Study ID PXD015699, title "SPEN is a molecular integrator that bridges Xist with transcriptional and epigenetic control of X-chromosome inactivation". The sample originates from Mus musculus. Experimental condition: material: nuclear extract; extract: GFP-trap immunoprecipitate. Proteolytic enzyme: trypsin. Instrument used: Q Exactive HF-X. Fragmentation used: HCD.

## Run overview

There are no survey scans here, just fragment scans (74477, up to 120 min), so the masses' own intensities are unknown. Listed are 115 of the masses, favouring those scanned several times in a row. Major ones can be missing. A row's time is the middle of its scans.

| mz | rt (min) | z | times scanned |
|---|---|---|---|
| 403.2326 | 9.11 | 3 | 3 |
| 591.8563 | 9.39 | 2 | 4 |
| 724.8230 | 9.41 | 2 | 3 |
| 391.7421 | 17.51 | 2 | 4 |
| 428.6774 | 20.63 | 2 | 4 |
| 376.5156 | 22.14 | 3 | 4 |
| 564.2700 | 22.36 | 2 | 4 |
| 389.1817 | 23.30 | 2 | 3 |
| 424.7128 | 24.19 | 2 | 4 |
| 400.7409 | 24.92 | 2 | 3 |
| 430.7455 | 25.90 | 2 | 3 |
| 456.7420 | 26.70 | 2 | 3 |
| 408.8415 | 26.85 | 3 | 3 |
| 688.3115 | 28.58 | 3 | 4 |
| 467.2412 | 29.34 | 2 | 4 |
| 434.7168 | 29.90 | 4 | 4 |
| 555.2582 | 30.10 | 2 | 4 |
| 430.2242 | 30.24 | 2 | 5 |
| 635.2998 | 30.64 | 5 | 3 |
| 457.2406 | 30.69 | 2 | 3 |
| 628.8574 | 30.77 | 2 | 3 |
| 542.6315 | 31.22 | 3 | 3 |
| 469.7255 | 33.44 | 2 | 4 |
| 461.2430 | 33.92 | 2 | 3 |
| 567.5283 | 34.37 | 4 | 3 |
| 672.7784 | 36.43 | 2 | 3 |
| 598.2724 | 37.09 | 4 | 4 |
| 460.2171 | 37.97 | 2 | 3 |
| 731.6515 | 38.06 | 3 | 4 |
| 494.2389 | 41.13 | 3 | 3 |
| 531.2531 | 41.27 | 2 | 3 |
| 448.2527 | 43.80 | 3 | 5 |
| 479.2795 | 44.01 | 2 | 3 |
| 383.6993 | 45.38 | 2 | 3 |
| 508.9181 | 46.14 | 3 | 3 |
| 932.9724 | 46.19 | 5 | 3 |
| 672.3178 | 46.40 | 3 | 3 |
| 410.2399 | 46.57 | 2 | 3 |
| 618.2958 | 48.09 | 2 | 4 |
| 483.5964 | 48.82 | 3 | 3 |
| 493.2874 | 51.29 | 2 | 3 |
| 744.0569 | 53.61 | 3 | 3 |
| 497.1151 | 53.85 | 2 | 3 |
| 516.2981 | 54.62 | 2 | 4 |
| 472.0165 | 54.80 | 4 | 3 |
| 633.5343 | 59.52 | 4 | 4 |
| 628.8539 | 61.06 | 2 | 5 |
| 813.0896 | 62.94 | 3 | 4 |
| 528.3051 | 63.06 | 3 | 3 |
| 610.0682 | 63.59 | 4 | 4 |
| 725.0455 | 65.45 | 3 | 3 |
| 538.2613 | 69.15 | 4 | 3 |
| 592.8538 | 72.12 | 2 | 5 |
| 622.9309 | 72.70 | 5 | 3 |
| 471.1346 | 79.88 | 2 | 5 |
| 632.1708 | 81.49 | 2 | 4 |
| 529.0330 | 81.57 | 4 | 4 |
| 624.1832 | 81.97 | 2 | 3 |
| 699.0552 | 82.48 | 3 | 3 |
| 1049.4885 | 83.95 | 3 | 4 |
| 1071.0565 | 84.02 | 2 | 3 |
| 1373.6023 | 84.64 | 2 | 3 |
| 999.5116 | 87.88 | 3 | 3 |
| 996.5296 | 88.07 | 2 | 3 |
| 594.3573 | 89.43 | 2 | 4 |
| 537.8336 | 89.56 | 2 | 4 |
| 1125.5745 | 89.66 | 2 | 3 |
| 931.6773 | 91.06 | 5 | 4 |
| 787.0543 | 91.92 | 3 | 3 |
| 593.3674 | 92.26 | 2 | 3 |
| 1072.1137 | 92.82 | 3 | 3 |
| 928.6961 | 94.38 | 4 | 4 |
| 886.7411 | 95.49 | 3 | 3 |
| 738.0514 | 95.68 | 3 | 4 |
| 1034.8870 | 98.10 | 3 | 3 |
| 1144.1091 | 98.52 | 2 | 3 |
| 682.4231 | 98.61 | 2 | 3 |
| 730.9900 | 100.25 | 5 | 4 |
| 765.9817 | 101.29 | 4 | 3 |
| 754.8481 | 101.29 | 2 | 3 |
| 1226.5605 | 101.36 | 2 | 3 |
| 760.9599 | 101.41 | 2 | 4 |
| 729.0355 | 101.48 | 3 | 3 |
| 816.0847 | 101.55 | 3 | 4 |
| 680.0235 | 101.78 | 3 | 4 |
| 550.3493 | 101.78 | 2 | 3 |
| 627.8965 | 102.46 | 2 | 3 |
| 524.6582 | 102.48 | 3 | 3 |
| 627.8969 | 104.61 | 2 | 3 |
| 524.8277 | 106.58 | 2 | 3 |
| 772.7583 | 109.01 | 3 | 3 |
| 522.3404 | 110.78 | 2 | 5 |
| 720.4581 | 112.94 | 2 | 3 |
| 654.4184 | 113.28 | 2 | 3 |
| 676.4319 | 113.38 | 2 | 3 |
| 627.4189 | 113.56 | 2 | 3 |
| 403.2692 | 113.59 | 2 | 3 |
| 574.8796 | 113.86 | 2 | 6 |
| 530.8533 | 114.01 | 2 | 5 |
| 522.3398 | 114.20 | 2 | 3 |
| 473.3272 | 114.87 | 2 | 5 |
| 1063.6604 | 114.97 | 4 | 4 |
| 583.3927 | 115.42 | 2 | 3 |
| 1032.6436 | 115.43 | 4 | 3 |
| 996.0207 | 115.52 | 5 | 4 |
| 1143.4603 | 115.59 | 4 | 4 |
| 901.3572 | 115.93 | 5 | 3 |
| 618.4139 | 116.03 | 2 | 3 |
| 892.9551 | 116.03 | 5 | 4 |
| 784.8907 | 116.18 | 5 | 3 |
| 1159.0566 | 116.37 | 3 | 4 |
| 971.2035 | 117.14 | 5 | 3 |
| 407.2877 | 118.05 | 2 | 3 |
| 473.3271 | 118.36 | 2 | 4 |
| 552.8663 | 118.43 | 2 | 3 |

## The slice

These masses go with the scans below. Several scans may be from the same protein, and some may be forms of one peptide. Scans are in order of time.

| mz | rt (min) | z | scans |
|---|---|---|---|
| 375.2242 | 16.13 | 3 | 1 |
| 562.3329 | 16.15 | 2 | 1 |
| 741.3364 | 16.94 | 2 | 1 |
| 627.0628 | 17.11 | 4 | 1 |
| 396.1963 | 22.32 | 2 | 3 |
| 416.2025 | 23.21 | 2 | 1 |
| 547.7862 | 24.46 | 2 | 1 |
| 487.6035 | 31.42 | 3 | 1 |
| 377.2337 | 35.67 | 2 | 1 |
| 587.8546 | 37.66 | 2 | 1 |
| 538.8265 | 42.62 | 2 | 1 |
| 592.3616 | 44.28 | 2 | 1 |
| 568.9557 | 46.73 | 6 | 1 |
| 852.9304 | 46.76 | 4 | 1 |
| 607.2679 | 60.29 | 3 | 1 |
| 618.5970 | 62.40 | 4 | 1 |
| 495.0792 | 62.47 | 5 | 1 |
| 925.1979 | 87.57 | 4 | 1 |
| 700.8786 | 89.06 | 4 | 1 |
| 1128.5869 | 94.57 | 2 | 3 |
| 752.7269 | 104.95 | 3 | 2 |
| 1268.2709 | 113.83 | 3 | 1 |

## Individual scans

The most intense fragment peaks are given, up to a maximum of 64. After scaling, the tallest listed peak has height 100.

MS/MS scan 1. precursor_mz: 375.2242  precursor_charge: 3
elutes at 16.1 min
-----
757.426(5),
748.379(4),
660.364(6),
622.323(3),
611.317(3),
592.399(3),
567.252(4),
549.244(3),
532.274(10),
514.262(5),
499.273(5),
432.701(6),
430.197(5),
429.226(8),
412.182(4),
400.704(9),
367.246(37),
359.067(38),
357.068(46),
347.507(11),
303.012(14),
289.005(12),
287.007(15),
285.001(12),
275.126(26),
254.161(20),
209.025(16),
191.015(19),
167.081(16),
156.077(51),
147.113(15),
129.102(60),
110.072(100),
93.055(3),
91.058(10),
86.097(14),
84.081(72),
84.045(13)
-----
Suggested sequence: RPLPKEQQK
Est. probability: 99%
Protein: Cyclin-dependent kinases regulatory subunit 2 (Cks2, P56390)
Explained peaks: 84.045 -> imm(E-H2O) | 84.081 -> imm(K-NH3) | 86.097 -> imm(L/I) | 129.102 -> y1-H2O | 147.113 -> y1 | 254.161 -> b2 | 367.246 -> b3 | 514.262 -> y4-H2O | 532.274 -> y4 | 592.399 -> b5 | 660.364 -> y5 | 757.426 -> y6

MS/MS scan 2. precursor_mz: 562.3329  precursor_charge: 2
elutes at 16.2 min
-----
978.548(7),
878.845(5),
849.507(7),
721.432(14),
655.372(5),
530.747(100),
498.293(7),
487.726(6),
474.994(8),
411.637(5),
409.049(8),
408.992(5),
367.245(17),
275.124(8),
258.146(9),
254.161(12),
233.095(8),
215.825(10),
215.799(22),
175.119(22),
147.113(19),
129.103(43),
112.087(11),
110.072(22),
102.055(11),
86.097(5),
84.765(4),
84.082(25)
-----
The same neutral mass as scan 1, in a different charge state and at about the same time. The peaks in common include that scan's b2, b3 and y1.
Suggested sequence: RPLPKEQQK
Est. probability: 99%
Protein: Cyclin-dependent kinases regulatory subunit 2 (Cks2, P56390)
Explained peaks: 84.082 -> imm(K-NH3) | 86.097 -> imm(L/I) | 102.055 -> imm(E) | 112.087 -> imm(R-NH3) | 129.103 -> y1-H2O | 147.113 -> y1 | 254.161 -> b2 | 258.146 -> y2-NH3 | 367.245 -> b3 | 721.432 -> b6

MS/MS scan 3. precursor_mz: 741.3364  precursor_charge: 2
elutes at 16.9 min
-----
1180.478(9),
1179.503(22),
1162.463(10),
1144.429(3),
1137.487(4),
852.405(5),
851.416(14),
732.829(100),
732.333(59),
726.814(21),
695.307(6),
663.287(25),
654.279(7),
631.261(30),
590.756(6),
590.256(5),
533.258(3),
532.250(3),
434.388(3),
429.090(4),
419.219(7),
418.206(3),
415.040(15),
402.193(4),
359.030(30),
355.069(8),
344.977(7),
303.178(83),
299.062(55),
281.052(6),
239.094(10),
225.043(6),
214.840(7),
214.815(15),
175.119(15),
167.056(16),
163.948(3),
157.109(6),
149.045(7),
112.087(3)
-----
Suggested sequence: MGGRNDYRNDQR
Est. probability: 99%
Protein: TAF15 RNA polymerase II, TATA box binding protein (TBP)-associated factor (Taf15, Q8BQ46)
Explained peaks: 112.087 -> imm(R-NH3) | 157.109 -> y1-H2O | 175.119 -> y1 | 303.178 -> y2 | 402.193 -> b4 | 418.206 -> y3 | 532.250 -> y4 | 590.256 -> b10 2+ | 590.756 -> b10 2+ 13C | 631.261 -> b6 | 654.279 -> b11 2+ | 732.333 -> prec-H2O 2+ | 732.829 -> prec-NH3 2+ | 851.416 -> y6 | 1162.463 -> b10-NH3 | 1179.503 -> b10

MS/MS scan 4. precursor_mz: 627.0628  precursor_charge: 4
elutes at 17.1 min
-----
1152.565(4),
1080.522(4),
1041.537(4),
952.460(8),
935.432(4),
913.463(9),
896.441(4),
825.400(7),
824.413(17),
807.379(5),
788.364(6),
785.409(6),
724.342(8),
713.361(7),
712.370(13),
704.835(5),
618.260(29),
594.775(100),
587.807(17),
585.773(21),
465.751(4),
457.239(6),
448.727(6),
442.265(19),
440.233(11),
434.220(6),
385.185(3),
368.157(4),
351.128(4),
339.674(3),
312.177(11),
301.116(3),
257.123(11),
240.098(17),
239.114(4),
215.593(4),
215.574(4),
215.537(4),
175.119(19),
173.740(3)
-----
Suggested sequence: KLREEEQQQQQQQQQQQHR
Est. probability: 99%
Protein: Inner nuclear membrane protein Man1 (Lemd3, Q9WU40)
Explained peaks: 175.119 -> y1 | 312.177 -> y2 | 440.233 -> y3 | 448.727 -> b7-NH3 2+ | 457.239 -> b7 2+ | 704.835 -> b11-NH3 2+ | 713.361 -> b11 2+ | 724.342 -> y11-NH3 2+ | 785.409 -> b6 | 788.364 -> y12-NH3 2+ | 807.379 -> y6-NH3 | 824.413 -> y6 | 896.441 -> b7-NH3 | 913.463 -> b7 | 935.432 -> y7-NH3 | 952.460 -> y7 | 1041.537 -> b8 | 1080.522 -> y8 | 1152.565 -> b9-NH3

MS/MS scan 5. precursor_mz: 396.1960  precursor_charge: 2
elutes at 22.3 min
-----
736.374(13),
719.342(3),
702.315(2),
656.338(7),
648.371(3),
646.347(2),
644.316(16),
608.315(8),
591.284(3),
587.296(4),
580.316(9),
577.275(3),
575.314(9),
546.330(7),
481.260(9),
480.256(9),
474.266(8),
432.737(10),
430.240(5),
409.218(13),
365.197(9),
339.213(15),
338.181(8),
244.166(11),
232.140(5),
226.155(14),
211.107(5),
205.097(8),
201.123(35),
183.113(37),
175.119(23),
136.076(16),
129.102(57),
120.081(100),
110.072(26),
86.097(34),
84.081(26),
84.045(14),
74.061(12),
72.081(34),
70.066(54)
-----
Suggested sequence: FGM[Oxidation]TPSK[Label:13C(6)15N(2)]
Est. probability: 30%
Protein: Transitional endoplasmic reticulum ATPase (Vcp, Q01853), if the peptide is right
Explained peaks: 70.066 -> imm(P) | 74.061 -> imm(T) | 120.081 -> imm(F) | 205.097 -> b2 | 339.213 -> y3 | 580.316 -> y6-CH4SO | 587.296 -> y5 | 644.316 -> y6

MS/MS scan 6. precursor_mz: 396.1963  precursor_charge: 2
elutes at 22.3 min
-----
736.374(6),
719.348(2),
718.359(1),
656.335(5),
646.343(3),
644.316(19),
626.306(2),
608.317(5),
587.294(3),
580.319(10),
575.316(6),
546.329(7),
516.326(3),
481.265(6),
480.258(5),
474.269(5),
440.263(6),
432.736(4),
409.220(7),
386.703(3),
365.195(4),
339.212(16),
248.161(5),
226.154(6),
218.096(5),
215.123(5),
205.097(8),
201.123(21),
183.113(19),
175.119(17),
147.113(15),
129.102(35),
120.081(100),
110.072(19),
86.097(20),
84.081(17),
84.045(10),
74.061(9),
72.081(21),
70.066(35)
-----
Suggested sequence: FGM[Oxidation]TPSK[Label:13C(6)15N(2)]
Est. probability: 65%
Protein: Transitional endoplasmic reticulum ATPase (Vcp, Q01853), if the peptide is right
Explained peaks: 70.066 -> imm(P) | 74.061 -> imm(T) | 120.081 -> imm(F) | 205.097 -> b2 | 339.212 -> y3 | 440.263 -> y4 | 580.319 -> y6-CH4SO | 587.294 -> y5 | 626.306 -> y6-H2O | 644.316 -> y6

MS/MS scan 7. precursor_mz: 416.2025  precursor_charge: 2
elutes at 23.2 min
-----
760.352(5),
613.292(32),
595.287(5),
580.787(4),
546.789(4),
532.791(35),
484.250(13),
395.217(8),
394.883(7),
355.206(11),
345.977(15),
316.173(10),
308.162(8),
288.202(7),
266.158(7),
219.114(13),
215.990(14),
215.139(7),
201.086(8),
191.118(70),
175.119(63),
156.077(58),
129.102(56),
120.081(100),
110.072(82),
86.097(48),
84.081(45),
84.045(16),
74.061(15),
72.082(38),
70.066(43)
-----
Suggested sequence: AFEEAEK[Label:13C(6)15N(2)]
Est. probability: 80%
Protein: Transitional endoplasmic reticulum ATPase (Vcp, Q01853), if the peptide is right
Explained peaks: 84.045 -> imm(E-H2O) | 120.081 -> imm(F) | 191.118 -> a2 | 219.114 -> b2 | 266.158 -> y2-H2O | 355.206 -> y3 | 484.250 -> y4 | 595.287 -> y5-H2O | 613.292 -> y5 | 760.352 -> y6

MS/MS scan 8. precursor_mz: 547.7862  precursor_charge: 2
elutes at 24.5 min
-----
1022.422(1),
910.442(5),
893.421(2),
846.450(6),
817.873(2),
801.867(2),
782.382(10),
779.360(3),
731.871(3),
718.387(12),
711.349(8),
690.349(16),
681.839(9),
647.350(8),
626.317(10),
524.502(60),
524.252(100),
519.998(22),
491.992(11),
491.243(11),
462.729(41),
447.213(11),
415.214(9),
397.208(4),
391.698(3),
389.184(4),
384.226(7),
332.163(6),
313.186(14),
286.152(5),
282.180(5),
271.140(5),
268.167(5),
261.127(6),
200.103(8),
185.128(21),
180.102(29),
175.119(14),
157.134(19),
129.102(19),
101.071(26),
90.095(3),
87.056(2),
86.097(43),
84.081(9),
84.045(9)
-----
Suggested sequence: LAQALHEM[Oxidation]R[Label:13C(6)15N(4)]
Est. probability: 99%
Protein: Lamin-B1 (Lmnb1, P14733)
Explained peaks: 84.045 -> imm(E-H2O) | 86.097 -> imm(L/I) | 101.071 -> imm(Q) | 157.134 -> a2 | 185.128 -> b2 | 271.140 -> internal-AQA | 313.186 -> b3 | 332.163 -> y2 | 384.226 -> b4 | 391.698 -> y6 2+ | 397.208 -> y3-CH4SO | 447.213 -> b8-NH3 2+ | 491.243 -> y8 2+ | 647.350 -> y5-CH4SO | 711.349 -> y5 | 718.387 -> y6-CH4SO | 782.382 -> y6 | 846.450 -> y7-CH4SO | 893.421 -> b8-NH3 | 910.442 -> b8

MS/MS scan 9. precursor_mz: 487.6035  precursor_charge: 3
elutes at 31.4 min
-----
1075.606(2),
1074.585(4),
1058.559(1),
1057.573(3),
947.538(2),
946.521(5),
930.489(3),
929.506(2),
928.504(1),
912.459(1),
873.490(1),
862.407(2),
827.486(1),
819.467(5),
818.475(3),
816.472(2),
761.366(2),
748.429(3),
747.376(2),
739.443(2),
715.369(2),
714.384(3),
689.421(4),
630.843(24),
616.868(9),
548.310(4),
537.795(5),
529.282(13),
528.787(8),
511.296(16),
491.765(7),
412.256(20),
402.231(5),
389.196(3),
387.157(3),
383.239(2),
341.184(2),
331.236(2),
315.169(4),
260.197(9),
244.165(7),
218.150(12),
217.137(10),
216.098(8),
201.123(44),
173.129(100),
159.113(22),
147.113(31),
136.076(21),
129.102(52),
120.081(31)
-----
Suggested sequence: SISVQQEKETIAK
Est. probability: 99%
Protein: ATP synthase peripheral stalk subunit b, mitochondrial (Atp5pb, Q9CQQ7)
Explained peaks: 129.102 -> y1-H2O | 147.113 -> y1 | 173.129 -> a2 | 201.123 -> b2 | 218.150 -> y2 | 315.169 -> internal-SVQ | 331.236 -> y3 | 528.787 -> y9-H2O 2+ | 529.282 -> y9-NH3 2+ | 537.795 -> y9 2+ | 630.843 -> y11 2+ | 689.421 -> y6 | 928.504 -> y8-H2O | 946.521 -> y8 | 1074.585 -> y9

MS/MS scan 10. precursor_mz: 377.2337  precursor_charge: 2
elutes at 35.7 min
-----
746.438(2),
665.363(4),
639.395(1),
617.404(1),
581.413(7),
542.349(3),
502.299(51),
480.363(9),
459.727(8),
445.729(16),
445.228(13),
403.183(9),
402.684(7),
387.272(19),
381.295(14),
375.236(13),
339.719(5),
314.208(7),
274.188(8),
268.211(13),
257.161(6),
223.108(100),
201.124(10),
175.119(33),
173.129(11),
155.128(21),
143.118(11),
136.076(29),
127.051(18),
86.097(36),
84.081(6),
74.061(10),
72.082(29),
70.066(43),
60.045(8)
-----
Suggested sequence: GDTVLLK[Label:13C(6)15N(2)]
Est. probability: 90%
Protein: Transitional endoplasmic reticulum ATPase (Vcp, Q01853) (or a close relative)
Explained peaks: 72.082 -> imm(V) | 74.061 -> imm(T) | 86.097 -> imm(L/I) | 155.128 -> y1 | 268.211 -> y2 | 314.208 -> internal-TVL | 339.719 -> y6-H2O 2+ | 381.295 -> y3 | 480.363 -> y4 | 581.413 -> y5

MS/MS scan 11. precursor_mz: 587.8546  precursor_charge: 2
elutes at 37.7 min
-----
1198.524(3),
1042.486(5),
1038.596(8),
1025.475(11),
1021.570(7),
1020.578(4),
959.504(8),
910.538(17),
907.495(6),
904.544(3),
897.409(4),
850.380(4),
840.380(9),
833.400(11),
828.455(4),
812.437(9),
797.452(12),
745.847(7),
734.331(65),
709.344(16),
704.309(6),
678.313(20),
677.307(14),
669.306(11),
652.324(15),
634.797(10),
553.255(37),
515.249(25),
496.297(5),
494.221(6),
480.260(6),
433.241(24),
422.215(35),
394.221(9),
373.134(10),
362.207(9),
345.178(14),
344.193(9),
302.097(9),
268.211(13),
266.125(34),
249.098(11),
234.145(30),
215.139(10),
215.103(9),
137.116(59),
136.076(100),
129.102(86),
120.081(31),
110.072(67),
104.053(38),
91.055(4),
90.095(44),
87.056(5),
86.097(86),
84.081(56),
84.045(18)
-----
Suggested sequence: K[Label:13C(6)15N(2)]QLADETLLK[Label:13C(6)15N(2)]
Est. probability: 70%
Protein: Lamin-B1 (Lmnb1, P14733), if the peptide is right
Explained peaks: 84.045 -> imm(E-H2O) | 86.097 -> imm(L/I) | 137.116 -> y1-H2O | 268.211 -> y2 | 797.452 -> y7 | 907.495 -> b8 | 910.538 -> y8 | 1020.578 -> b9 | 1021.570 -> y9-NH3 | 1038.596 -> y9

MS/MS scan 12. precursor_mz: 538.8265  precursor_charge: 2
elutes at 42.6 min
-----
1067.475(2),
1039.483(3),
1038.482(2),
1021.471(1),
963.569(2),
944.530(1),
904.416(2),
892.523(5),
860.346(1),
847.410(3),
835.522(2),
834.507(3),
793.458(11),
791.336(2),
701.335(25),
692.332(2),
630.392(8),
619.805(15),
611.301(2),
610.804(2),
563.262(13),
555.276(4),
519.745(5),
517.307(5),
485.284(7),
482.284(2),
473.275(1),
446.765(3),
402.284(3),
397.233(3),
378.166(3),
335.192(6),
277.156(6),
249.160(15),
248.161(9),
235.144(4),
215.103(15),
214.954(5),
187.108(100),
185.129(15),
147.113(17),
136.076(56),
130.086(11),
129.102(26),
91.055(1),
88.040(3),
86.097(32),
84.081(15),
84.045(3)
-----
Suggested sequence: LAVYIDKVR
Est. probability: 99%
Protein: Lamin-B1 (Lmnb1, P14733)
Explained peaks: 84.081 -> imm(K-NH3) | 86.097 -> imm(L/I) | 88.040 -> imm(D) | 136.076 -> imm(Y) | 185.129 -> b2 | 397.233 -> y6 2+ | 402.284 -> y3 | 446.765 -> y7 2+ | 473.275 -> y8-H2O 2+ | 482.284 -> y8 2+ | 517.307 -> y4 | 630.392 -> y5 | 793.458 -> y6 | 892.523 -> y7 | 963.569 -> y8

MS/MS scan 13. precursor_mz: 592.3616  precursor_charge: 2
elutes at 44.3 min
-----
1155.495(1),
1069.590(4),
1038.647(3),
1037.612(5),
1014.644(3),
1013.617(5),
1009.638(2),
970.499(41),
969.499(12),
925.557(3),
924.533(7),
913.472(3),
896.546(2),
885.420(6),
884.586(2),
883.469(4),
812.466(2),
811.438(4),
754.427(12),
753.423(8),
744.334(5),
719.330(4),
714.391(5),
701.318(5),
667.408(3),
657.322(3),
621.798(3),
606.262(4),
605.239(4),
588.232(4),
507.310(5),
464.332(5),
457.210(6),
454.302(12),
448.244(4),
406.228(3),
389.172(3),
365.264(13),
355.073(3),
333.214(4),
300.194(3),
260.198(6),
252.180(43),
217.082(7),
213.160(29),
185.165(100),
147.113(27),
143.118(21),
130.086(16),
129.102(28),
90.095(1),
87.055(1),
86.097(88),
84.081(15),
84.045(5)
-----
Suggested sequence: KGKREDPIIK
Est. probability: 75%
Protein: Solute carrier family 22. member 29 (Slc22a29, Q8BWG6), if the peptide is right
Explained peaks: 84.045 -> imm(E-H2O) | 84.081 -> imm(K-NH3) | 86.097 -> imm(L/I) | 129.102 -> y1-H2O | 130.086 -> y1-NH3 | 147.113 -> y1 | 260.198 -> y2 | 406.228 -> b7 2+ | 714.391 -> b6 | 811.438 -> b7 | 924.533 -> b8 | 1037.612 -> b9

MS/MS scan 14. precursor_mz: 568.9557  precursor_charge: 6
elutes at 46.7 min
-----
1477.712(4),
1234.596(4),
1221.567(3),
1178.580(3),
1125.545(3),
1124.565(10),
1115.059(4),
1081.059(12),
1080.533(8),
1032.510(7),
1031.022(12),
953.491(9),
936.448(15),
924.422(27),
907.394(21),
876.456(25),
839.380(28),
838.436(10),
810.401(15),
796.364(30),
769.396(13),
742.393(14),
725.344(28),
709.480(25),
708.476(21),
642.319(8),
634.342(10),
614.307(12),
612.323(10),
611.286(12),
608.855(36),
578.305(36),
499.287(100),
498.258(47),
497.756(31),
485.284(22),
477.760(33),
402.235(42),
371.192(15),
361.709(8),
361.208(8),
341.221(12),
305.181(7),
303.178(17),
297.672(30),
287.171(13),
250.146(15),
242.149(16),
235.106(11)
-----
Suggested sequence: TGKPMINLYTDKDTGKPKGEATVSFDDPPSAK
Est. probability: 90%
Protein: TAF15 RNA polymerase II, TATA box binding protein (TBP)-associated factor (Taf15, Q8BQ46)
Explained peaks: 250.146 -> y5 2+ | 287.171 -> b3 | 305.181 -> y3 | 402.235 -> y4 | 499.287 -> y5 | 614.307 -> y6 | 742.393 -> b7 | 838.436 -> b8-NH3 | 1115.059 -> b21-NH3 2+ | 1234.596 -> b11 | 1477.712 -> b13

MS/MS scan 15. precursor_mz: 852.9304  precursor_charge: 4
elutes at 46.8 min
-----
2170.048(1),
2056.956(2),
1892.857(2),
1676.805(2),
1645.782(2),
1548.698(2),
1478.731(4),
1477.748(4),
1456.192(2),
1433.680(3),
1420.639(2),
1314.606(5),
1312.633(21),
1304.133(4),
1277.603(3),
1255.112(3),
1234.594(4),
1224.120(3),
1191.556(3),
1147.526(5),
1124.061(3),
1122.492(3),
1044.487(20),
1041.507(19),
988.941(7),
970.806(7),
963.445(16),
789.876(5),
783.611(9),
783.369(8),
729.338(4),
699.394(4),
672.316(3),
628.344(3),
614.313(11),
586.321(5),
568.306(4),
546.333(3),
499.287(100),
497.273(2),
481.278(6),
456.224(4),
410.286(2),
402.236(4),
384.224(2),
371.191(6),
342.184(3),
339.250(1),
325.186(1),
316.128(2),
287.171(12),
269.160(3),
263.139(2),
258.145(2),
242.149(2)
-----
Same neutral mass as scan 14, at another charge and at about the same time. Recurring here: scan 14's b3, b11, y4, y5 and y6.
Suggested sequence: TGKPMINLYTDKDTGKPKGEATVSFDDPPSAK
Est. probability: 90%
Protein: TAF15 RNA polymerase II, TATA box binding protein (TBP)-associated factor (Taf15, Q8BQ46)
Explained peaks: 269.160 -> b3-H2O | 287.171 -> b3 | 342.184 -> internal-PMI | 384.224 -> b4 | 402.236 -> y4 | 456.224 -> internal-PMIN | 481.278 -> y5-H2O | 499.287 -> y5 | 614.313 -> y6 | 628.344 -> b6 | 729.338 -> y7 | 963.445 -> y9 | 970.806 -> b27 3+ | 1041.507 -> y29 3+ | 1044.487 -> y10-H2O | 1234.594 -> b11 | 1277.603 -> y24 2+ | 1420.639 -> y14 | 1477.748 -> b13 | 1645.782 -> y16

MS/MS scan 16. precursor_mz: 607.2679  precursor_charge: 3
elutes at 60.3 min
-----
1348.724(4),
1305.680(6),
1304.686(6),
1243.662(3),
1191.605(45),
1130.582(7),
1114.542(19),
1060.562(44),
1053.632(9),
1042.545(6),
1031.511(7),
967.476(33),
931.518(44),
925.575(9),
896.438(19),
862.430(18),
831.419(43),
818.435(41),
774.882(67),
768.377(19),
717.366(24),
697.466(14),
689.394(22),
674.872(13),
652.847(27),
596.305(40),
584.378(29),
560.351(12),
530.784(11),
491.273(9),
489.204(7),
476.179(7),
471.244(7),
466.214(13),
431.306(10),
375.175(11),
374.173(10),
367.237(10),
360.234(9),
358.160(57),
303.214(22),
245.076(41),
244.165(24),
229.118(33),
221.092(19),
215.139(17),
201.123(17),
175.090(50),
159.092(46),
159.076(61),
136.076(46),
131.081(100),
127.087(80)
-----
Suggested sequence: AMDSDWFAQNYMGRK
Est. probability: 99%
Protein: Trifunctional enzyme subunit beta, mitochondrial (Hadhb, Q99JY0)
Explained peaks: 136.076 -> imm(Y) | 159.092 -> imm(W) | 175.090 -> a2 | 303.214 -> y2 | 360.234 -> y3 | 491.273 -> y4 | 768.377 -> y6 | 896.438 -> y7 | 967.476 -> y8 | 1114.542 -> y9
Probable second peptide in the scan: SALDEIMELEEEKKR (3+), giving 159.076 -> b2 | 431.306 -> y3 | 560.351 -> y4 | 689.394 -> y5 | 818.435 -> y6 | 931.518 -> y7 | 1060.562 -> y8 | 1191.605 -> y9 | 1304.686 -> y10

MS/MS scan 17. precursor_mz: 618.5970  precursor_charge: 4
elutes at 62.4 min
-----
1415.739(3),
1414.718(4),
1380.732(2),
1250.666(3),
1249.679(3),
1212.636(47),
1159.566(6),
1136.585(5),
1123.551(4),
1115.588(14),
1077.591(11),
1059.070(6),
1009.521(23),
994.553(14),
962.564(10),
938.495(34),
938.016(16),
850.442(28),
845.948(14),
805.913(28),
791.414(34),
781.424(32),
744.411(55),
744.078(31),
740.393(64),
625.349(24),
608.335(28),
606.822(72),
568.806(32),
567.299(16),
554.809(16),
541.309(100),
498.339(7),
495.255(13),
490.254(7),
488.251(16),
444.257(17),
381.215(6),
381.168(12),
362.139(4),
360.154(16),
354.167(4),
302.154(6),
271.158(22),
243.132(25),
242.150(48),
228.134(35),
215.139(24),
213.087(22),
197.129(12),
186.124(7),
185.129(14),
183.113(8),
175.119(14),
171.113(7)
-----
Suggested sequence: LQIELGKFKAEHDQLLLNYAK
Est. probability: 99%
Protein: Lamin-B1 (Lmnb1, P14733)
Explained peaks: 242.150 -> b2 | 381.215 -> y3 | 495.255 -> y4 | 608.335 -> y5 | 744.078 -> y19 3+ | 744.411 -> y19 3+ 13C | 938.016 -> y16 2+ | 962.564 -> y8 | 994.553 -> y17 2+ | 1059.070 -> y18 2+ | 1077.591 -> y9 | 1414.718 -> y12
Probable second peptide in the scan: KLEEERHTLITEMVALNPDFKPPADYKPPATR (6+), giving 175.119 -> y1 | 444.257 -> y4 | 541.309 -> y5 | 1115.588 -> y10 | 1212.636 -> y11 | 1249.679 -> b10

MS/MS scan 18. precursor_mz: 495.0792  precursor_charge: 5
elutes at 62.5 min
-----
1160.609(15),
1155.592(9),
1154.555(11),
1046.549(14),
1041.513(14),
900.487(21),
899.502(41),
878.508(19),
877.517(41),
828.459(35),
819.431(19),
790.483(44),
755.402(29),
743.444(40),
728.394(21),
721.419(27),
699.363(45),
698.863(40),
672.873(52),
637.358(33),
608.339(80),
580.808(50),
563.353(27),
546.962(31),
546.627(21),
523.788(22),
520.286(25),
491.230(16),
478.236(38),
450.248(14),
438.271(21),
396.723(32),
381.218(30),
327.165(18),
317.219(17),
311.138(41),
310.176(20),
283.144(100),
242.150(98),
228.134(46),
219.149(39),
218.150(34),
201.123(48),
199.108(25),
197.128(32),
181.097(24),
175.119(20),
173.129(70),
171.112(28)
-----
The same neutral mass as scan 17, in a different charge state and at about the same time. The peaks in common include scan 17's b2, y3 and y5.
Suggested sequence: LQIELGKFKAEHDQLLLNYAK
Est. probability: 90%
Protein: Lamin-B1 (Lmnb1, P14733)
Explained peaks: 201.123 -> y2-NH3 | 218.150 -> y2 | 242.150 -> b2 | 381.218 -> y3 | 478.236 -> y4-NH3 | 546.627 -> b14 3+ | 546.962 -> b14 3+ 13C | 608.339 -> y5 | 637.358 -> b6-NH3 | 698.863 -> y12-H2O 2+ | 699.363 -> y12-NH3 2+ | 721.419 -> y6 | 755.402 -> b13 2+ | 819.431 -> b14 2+ | 900.487 -> y15-H2O 2+
Probable second peptide in the scan: YFPTQALNFAFKDKYK (4+), giving 310.176 -> y2 | 311.138 -> b2 | 438.271 -> y3 | 828.459 -> y6 | 899.502 -> y7 | 1160.609 -> y9

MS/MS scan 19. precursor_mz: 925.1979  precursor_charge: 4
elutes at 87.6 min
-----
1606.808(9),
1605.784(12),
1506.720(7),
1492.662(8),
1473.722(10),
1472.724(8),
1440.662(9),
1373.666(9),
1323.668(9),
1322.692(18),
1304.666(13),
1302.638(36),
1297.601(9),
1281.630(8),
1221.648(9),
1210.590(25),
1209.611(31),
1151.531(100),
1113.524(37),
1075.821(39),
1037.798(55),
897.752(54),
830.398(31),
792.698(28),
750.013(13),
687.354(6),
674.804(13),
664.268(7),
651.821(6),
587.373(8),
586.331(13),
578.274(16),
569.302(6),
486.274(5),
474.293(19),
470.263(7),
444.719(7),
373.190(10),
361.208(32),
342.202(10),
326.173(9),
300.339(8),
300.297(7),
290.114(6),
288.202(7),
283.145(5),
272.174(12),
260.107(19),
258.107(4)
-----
Suggested sequence: MLSDREREMAEIRDQMQQQLSDYEQLLDVK
Est. probability: 90%
Protein: Lamin-B1 (Lmnb1, P14733)
Explained peaks: 258.107 -> internal-EQ | 260.107 -> internal-QM | 342.202 -> internal-LLD | 361.208 -> y3 | 444.719 -> b7 2+ | 470.263 -> internal-QLLD | 474.293 -> y4 | 578.274 -> b14 3+ | 587.373 -> y5 | 674.804 -> b11 2+ | 750.013 -> b18 3+ | 792.698 -> b19 3+ | 830.398 -> b20 3+ | 897.752 -> b22 3+ | 1037.798 -> b25 3+ | 1151.531 -> b28 3+ | 1209.611 -> y10 | 1304.666 -> y11-H2O | 1322.692 -> y11

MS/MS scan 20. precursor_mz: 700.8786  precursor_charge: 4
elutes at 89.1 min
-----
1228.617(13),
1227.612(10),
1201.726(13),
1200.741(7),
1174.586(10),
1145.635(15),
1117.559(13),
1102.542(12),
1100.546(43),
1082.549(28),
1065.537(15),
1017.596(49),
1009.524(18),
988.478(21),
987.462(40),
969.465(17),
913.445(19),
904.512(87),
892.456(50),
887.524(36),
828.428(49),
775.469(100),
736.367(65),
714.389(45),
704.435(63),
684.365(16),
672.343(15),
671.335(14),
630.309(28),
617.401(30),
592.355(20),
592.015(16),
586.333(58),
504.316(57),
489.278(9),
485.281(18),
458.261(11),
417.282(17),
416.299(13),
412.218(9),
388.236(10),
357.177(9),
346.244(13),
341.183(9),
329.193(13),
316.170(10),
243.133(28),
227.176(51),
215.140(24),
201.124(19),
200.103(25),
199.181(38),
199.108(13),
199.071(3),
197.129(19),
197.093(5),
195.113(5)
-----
Suggested sequence: KSLEGDLEDLKDQIAQLEASLSAAKK
Est. probability: 99%
Protein: Lamin-B1 (Lmnb1, P14733)
Explained peaks: 199.108 -> b2-NH3 | 200.103 -> internal-AQ | 201.124 -> internal-SL | 215.140 -> internal-LE-CO | 243.133 -> internal-LE | 346.244 -> y3 | 357.177 -> internal-DQI | 388.236 -> y8 2+ | 417.282 -> y4 | 458.261 -> b4 | 504.316 -> y5 | 617.401 -> y6 | 630.309 -> b6 | 672.343 -> b12 2+ | 704.435 -> y7 | 736.367 -> b13 2+ | 775.469 -> y8 | 828.428 -> b15 2+ | 892.456 -> b16 2+ | 904.512 -> y9 | 969.465 -> b9-H2O | 987.462 -> b9 | 1017.596 -> y10 | 1082.549 -> b10-H2O | 1100.546 -> b10 | 1145.635 -> y11

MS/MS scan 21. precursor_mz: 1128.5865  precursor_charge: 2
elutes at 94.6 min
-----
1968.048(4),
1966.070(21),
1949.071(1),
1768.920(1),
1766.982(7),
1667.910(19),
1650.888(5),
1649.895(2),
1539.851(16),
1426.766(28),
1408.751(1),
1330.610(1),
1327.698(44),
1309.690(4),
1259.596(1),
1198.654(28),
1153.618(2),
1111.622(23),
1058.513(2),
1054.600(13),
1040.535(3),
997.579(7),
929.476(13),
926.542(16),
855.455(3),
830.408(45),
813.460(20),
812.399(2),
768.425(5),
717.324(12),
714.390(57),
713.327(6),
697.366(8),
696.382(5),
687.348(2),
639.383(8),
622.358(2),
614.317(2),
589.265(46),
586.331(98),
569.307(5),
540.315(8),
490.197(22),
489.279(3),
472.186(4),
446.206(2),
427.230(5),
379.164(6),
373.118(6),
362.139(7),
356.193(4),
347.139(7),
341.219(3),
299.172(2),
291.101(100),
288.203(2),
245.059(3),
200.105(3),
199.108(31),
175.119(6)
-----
Suggested sequence: SPWIETDIGYPALINKEGPR
Est. probability: 90%
Protein: Sulfotransferase (Sult2a5, K7N6K9)
Explained peaks: 175.119 -> y1 | 341.219 -> internal-LIN | 569.307 -> y5-NH3 | 586.331 -> y5 | 813.460 -> y7 | 926.542 -> y8 | 997.579 -> y9 | 1259.596 -> b11

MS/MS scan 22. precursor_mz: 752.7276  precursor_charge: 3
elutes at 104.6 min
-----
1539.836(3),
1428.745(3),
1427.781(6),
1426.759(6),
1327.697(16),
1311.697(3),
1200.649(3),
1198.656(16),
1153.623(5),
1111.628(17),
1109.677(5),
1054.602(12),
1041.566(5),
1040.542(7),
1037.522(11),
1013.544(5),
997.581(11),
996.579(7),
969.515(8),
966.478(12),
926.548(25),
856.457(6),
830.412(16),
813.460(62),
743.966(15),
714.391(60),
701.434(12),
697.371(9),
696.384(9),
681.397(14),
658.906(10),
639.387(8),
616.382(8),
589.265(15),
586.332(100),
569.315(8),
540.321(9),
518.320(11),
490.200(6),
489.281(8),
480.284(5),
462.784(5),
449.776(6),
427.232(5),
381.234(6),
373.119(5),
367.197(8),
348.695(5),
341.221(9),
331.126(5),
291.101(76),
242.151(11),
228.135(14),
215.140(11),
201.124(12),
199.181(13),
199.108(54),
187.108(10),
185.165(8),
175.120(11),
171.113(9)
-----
The same neutral mass as scan 21, at another charge, but 10 min later. The peaks in common include scan 21's y1, y5, y7, y8 and y9.
Suggested sequence: SPWIETDIGYPALINKEGPR
Est. probability: 90%
Protein: Sulfotransferase (Sult2a5, K7N6K9)
Explained peaks: 175.120 -> y1 | 341.221 -> internal-LIN | 569.315 -> y5-NH3 | 586.332 -> y5 | 714.391 -> y13 2+ | 813.460 -> y7 | 926.548 -> y8 | 997.581 -> y9 | 1427.781 -> y13

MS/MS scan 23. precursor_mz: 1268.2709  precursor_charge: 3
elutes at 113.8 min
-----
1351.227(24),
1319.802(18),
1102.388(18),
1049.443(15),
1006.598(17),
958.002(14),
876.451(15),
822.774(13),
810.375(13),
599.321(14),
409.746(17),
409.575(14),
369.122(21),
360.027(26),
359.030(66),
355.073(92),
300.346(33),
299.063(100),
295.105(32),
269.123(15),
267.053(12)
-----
Suggested sequence: no confident match

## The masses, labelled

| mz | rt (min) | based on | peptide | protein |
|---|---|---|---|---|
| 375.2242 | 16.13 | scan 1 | RPLPKEQQK | Cks2 |
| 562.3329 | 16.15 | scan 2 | RPLPKEQQK | Cks2 |
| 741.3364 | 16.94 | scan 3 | MGGRNDYRNDQR | Taf15 |
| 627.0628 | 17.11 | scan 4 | KLREEEQQQQQQQQQQQHR | Lemd3 |
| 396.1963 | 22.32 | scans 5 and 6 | FGM[Oxidation]TPSK[Label:13C(6)15N(2)] (uncertain) | Vcp, if the peptide is right |
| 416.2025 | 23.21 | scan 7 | AFEEAEK[Label:13C(6)15N(2)] (uncertain) | Vcp, if the peptide is right |
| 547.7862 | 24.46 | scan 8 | LAQALHEM[Oxidation]R[Label:13C(6)15N(4)] | Lmnb1 |
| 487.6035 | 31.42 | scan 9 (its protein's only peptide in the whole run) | SISVQQEKETIAK | Atp5pb (rests on one peptide) |
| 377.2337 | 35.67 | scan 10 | GDTVLLK[Label:13C(6)15N(2)] | Vcp (or a close relative) |
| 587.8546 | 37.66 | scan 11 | K[Label:13C(6)15N(2)]QLADETLLK[Label:13C(6)15N(2)] (uncertain) | Lmnb1, if the peptide is right |
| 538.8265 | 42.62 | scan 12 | LAVYIDKVR | Lmnb1 |
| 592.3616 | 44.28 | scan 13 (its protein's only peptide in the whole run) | KGKREDPIIK (uncertain) | Slc22a29, if the peptide is right (rests on one peptide) |
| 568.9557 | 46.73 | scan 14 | TGKPMINLYTDKDTGKPKGEATVSFDDPPSAK | Taf15 |
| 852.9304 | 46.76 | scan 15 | TGKPMINLYTDKDTGKPKGEATVSFDDPPSAK | Taf15 |
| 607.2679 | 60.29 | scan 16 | AMDSDWFAQNYMGRK | Hadhb |
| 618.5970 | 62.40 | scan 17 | LQIELGKFKAEHDQLLLNYAK | Lmnb1 |
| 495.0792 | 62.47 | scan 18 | LQIELGKFKAEHDQLLLNYAK | Lmnb1 |
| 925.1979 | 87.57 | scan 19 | MLSDREREMAEIRDQMQQQLSDYEQLLDVK | Lmnb1 |
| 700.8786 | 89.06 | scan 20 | KSLEGDLEDLKDQIAQLEASLSAAKK | Lmnb1 |
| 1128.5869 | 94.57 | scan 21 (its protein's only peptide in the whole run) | SPWIETDIGYPALINKEGPR | Sult2a5 (rests on one peptide) |
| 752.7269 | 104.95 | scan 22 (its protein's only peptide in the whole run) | SPWIETDIGYPALINKEGPR | Sult2a5 (rests on one peptide) |
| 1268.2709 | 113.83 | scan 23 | unassigned | - |

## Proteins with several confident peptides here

- Scans 3, 14 and 15: 2 peptides of TAF15 RNA polymerase II, TATA box binding protein (TBP)-associated factor (Taf15, Q8BQ46). These scans cover residues 264-295 and 542-553 of its 557 residues.
- Scans 8, 12, 17, 18, 19 and 20: 5 peptides of Lamin-B1 (Lmnb1, P14733). These scans cover residues 44-52, 104-124, 158-183, 243-251 and 339-368 of its 588 residues. Scan 11 may belong here too.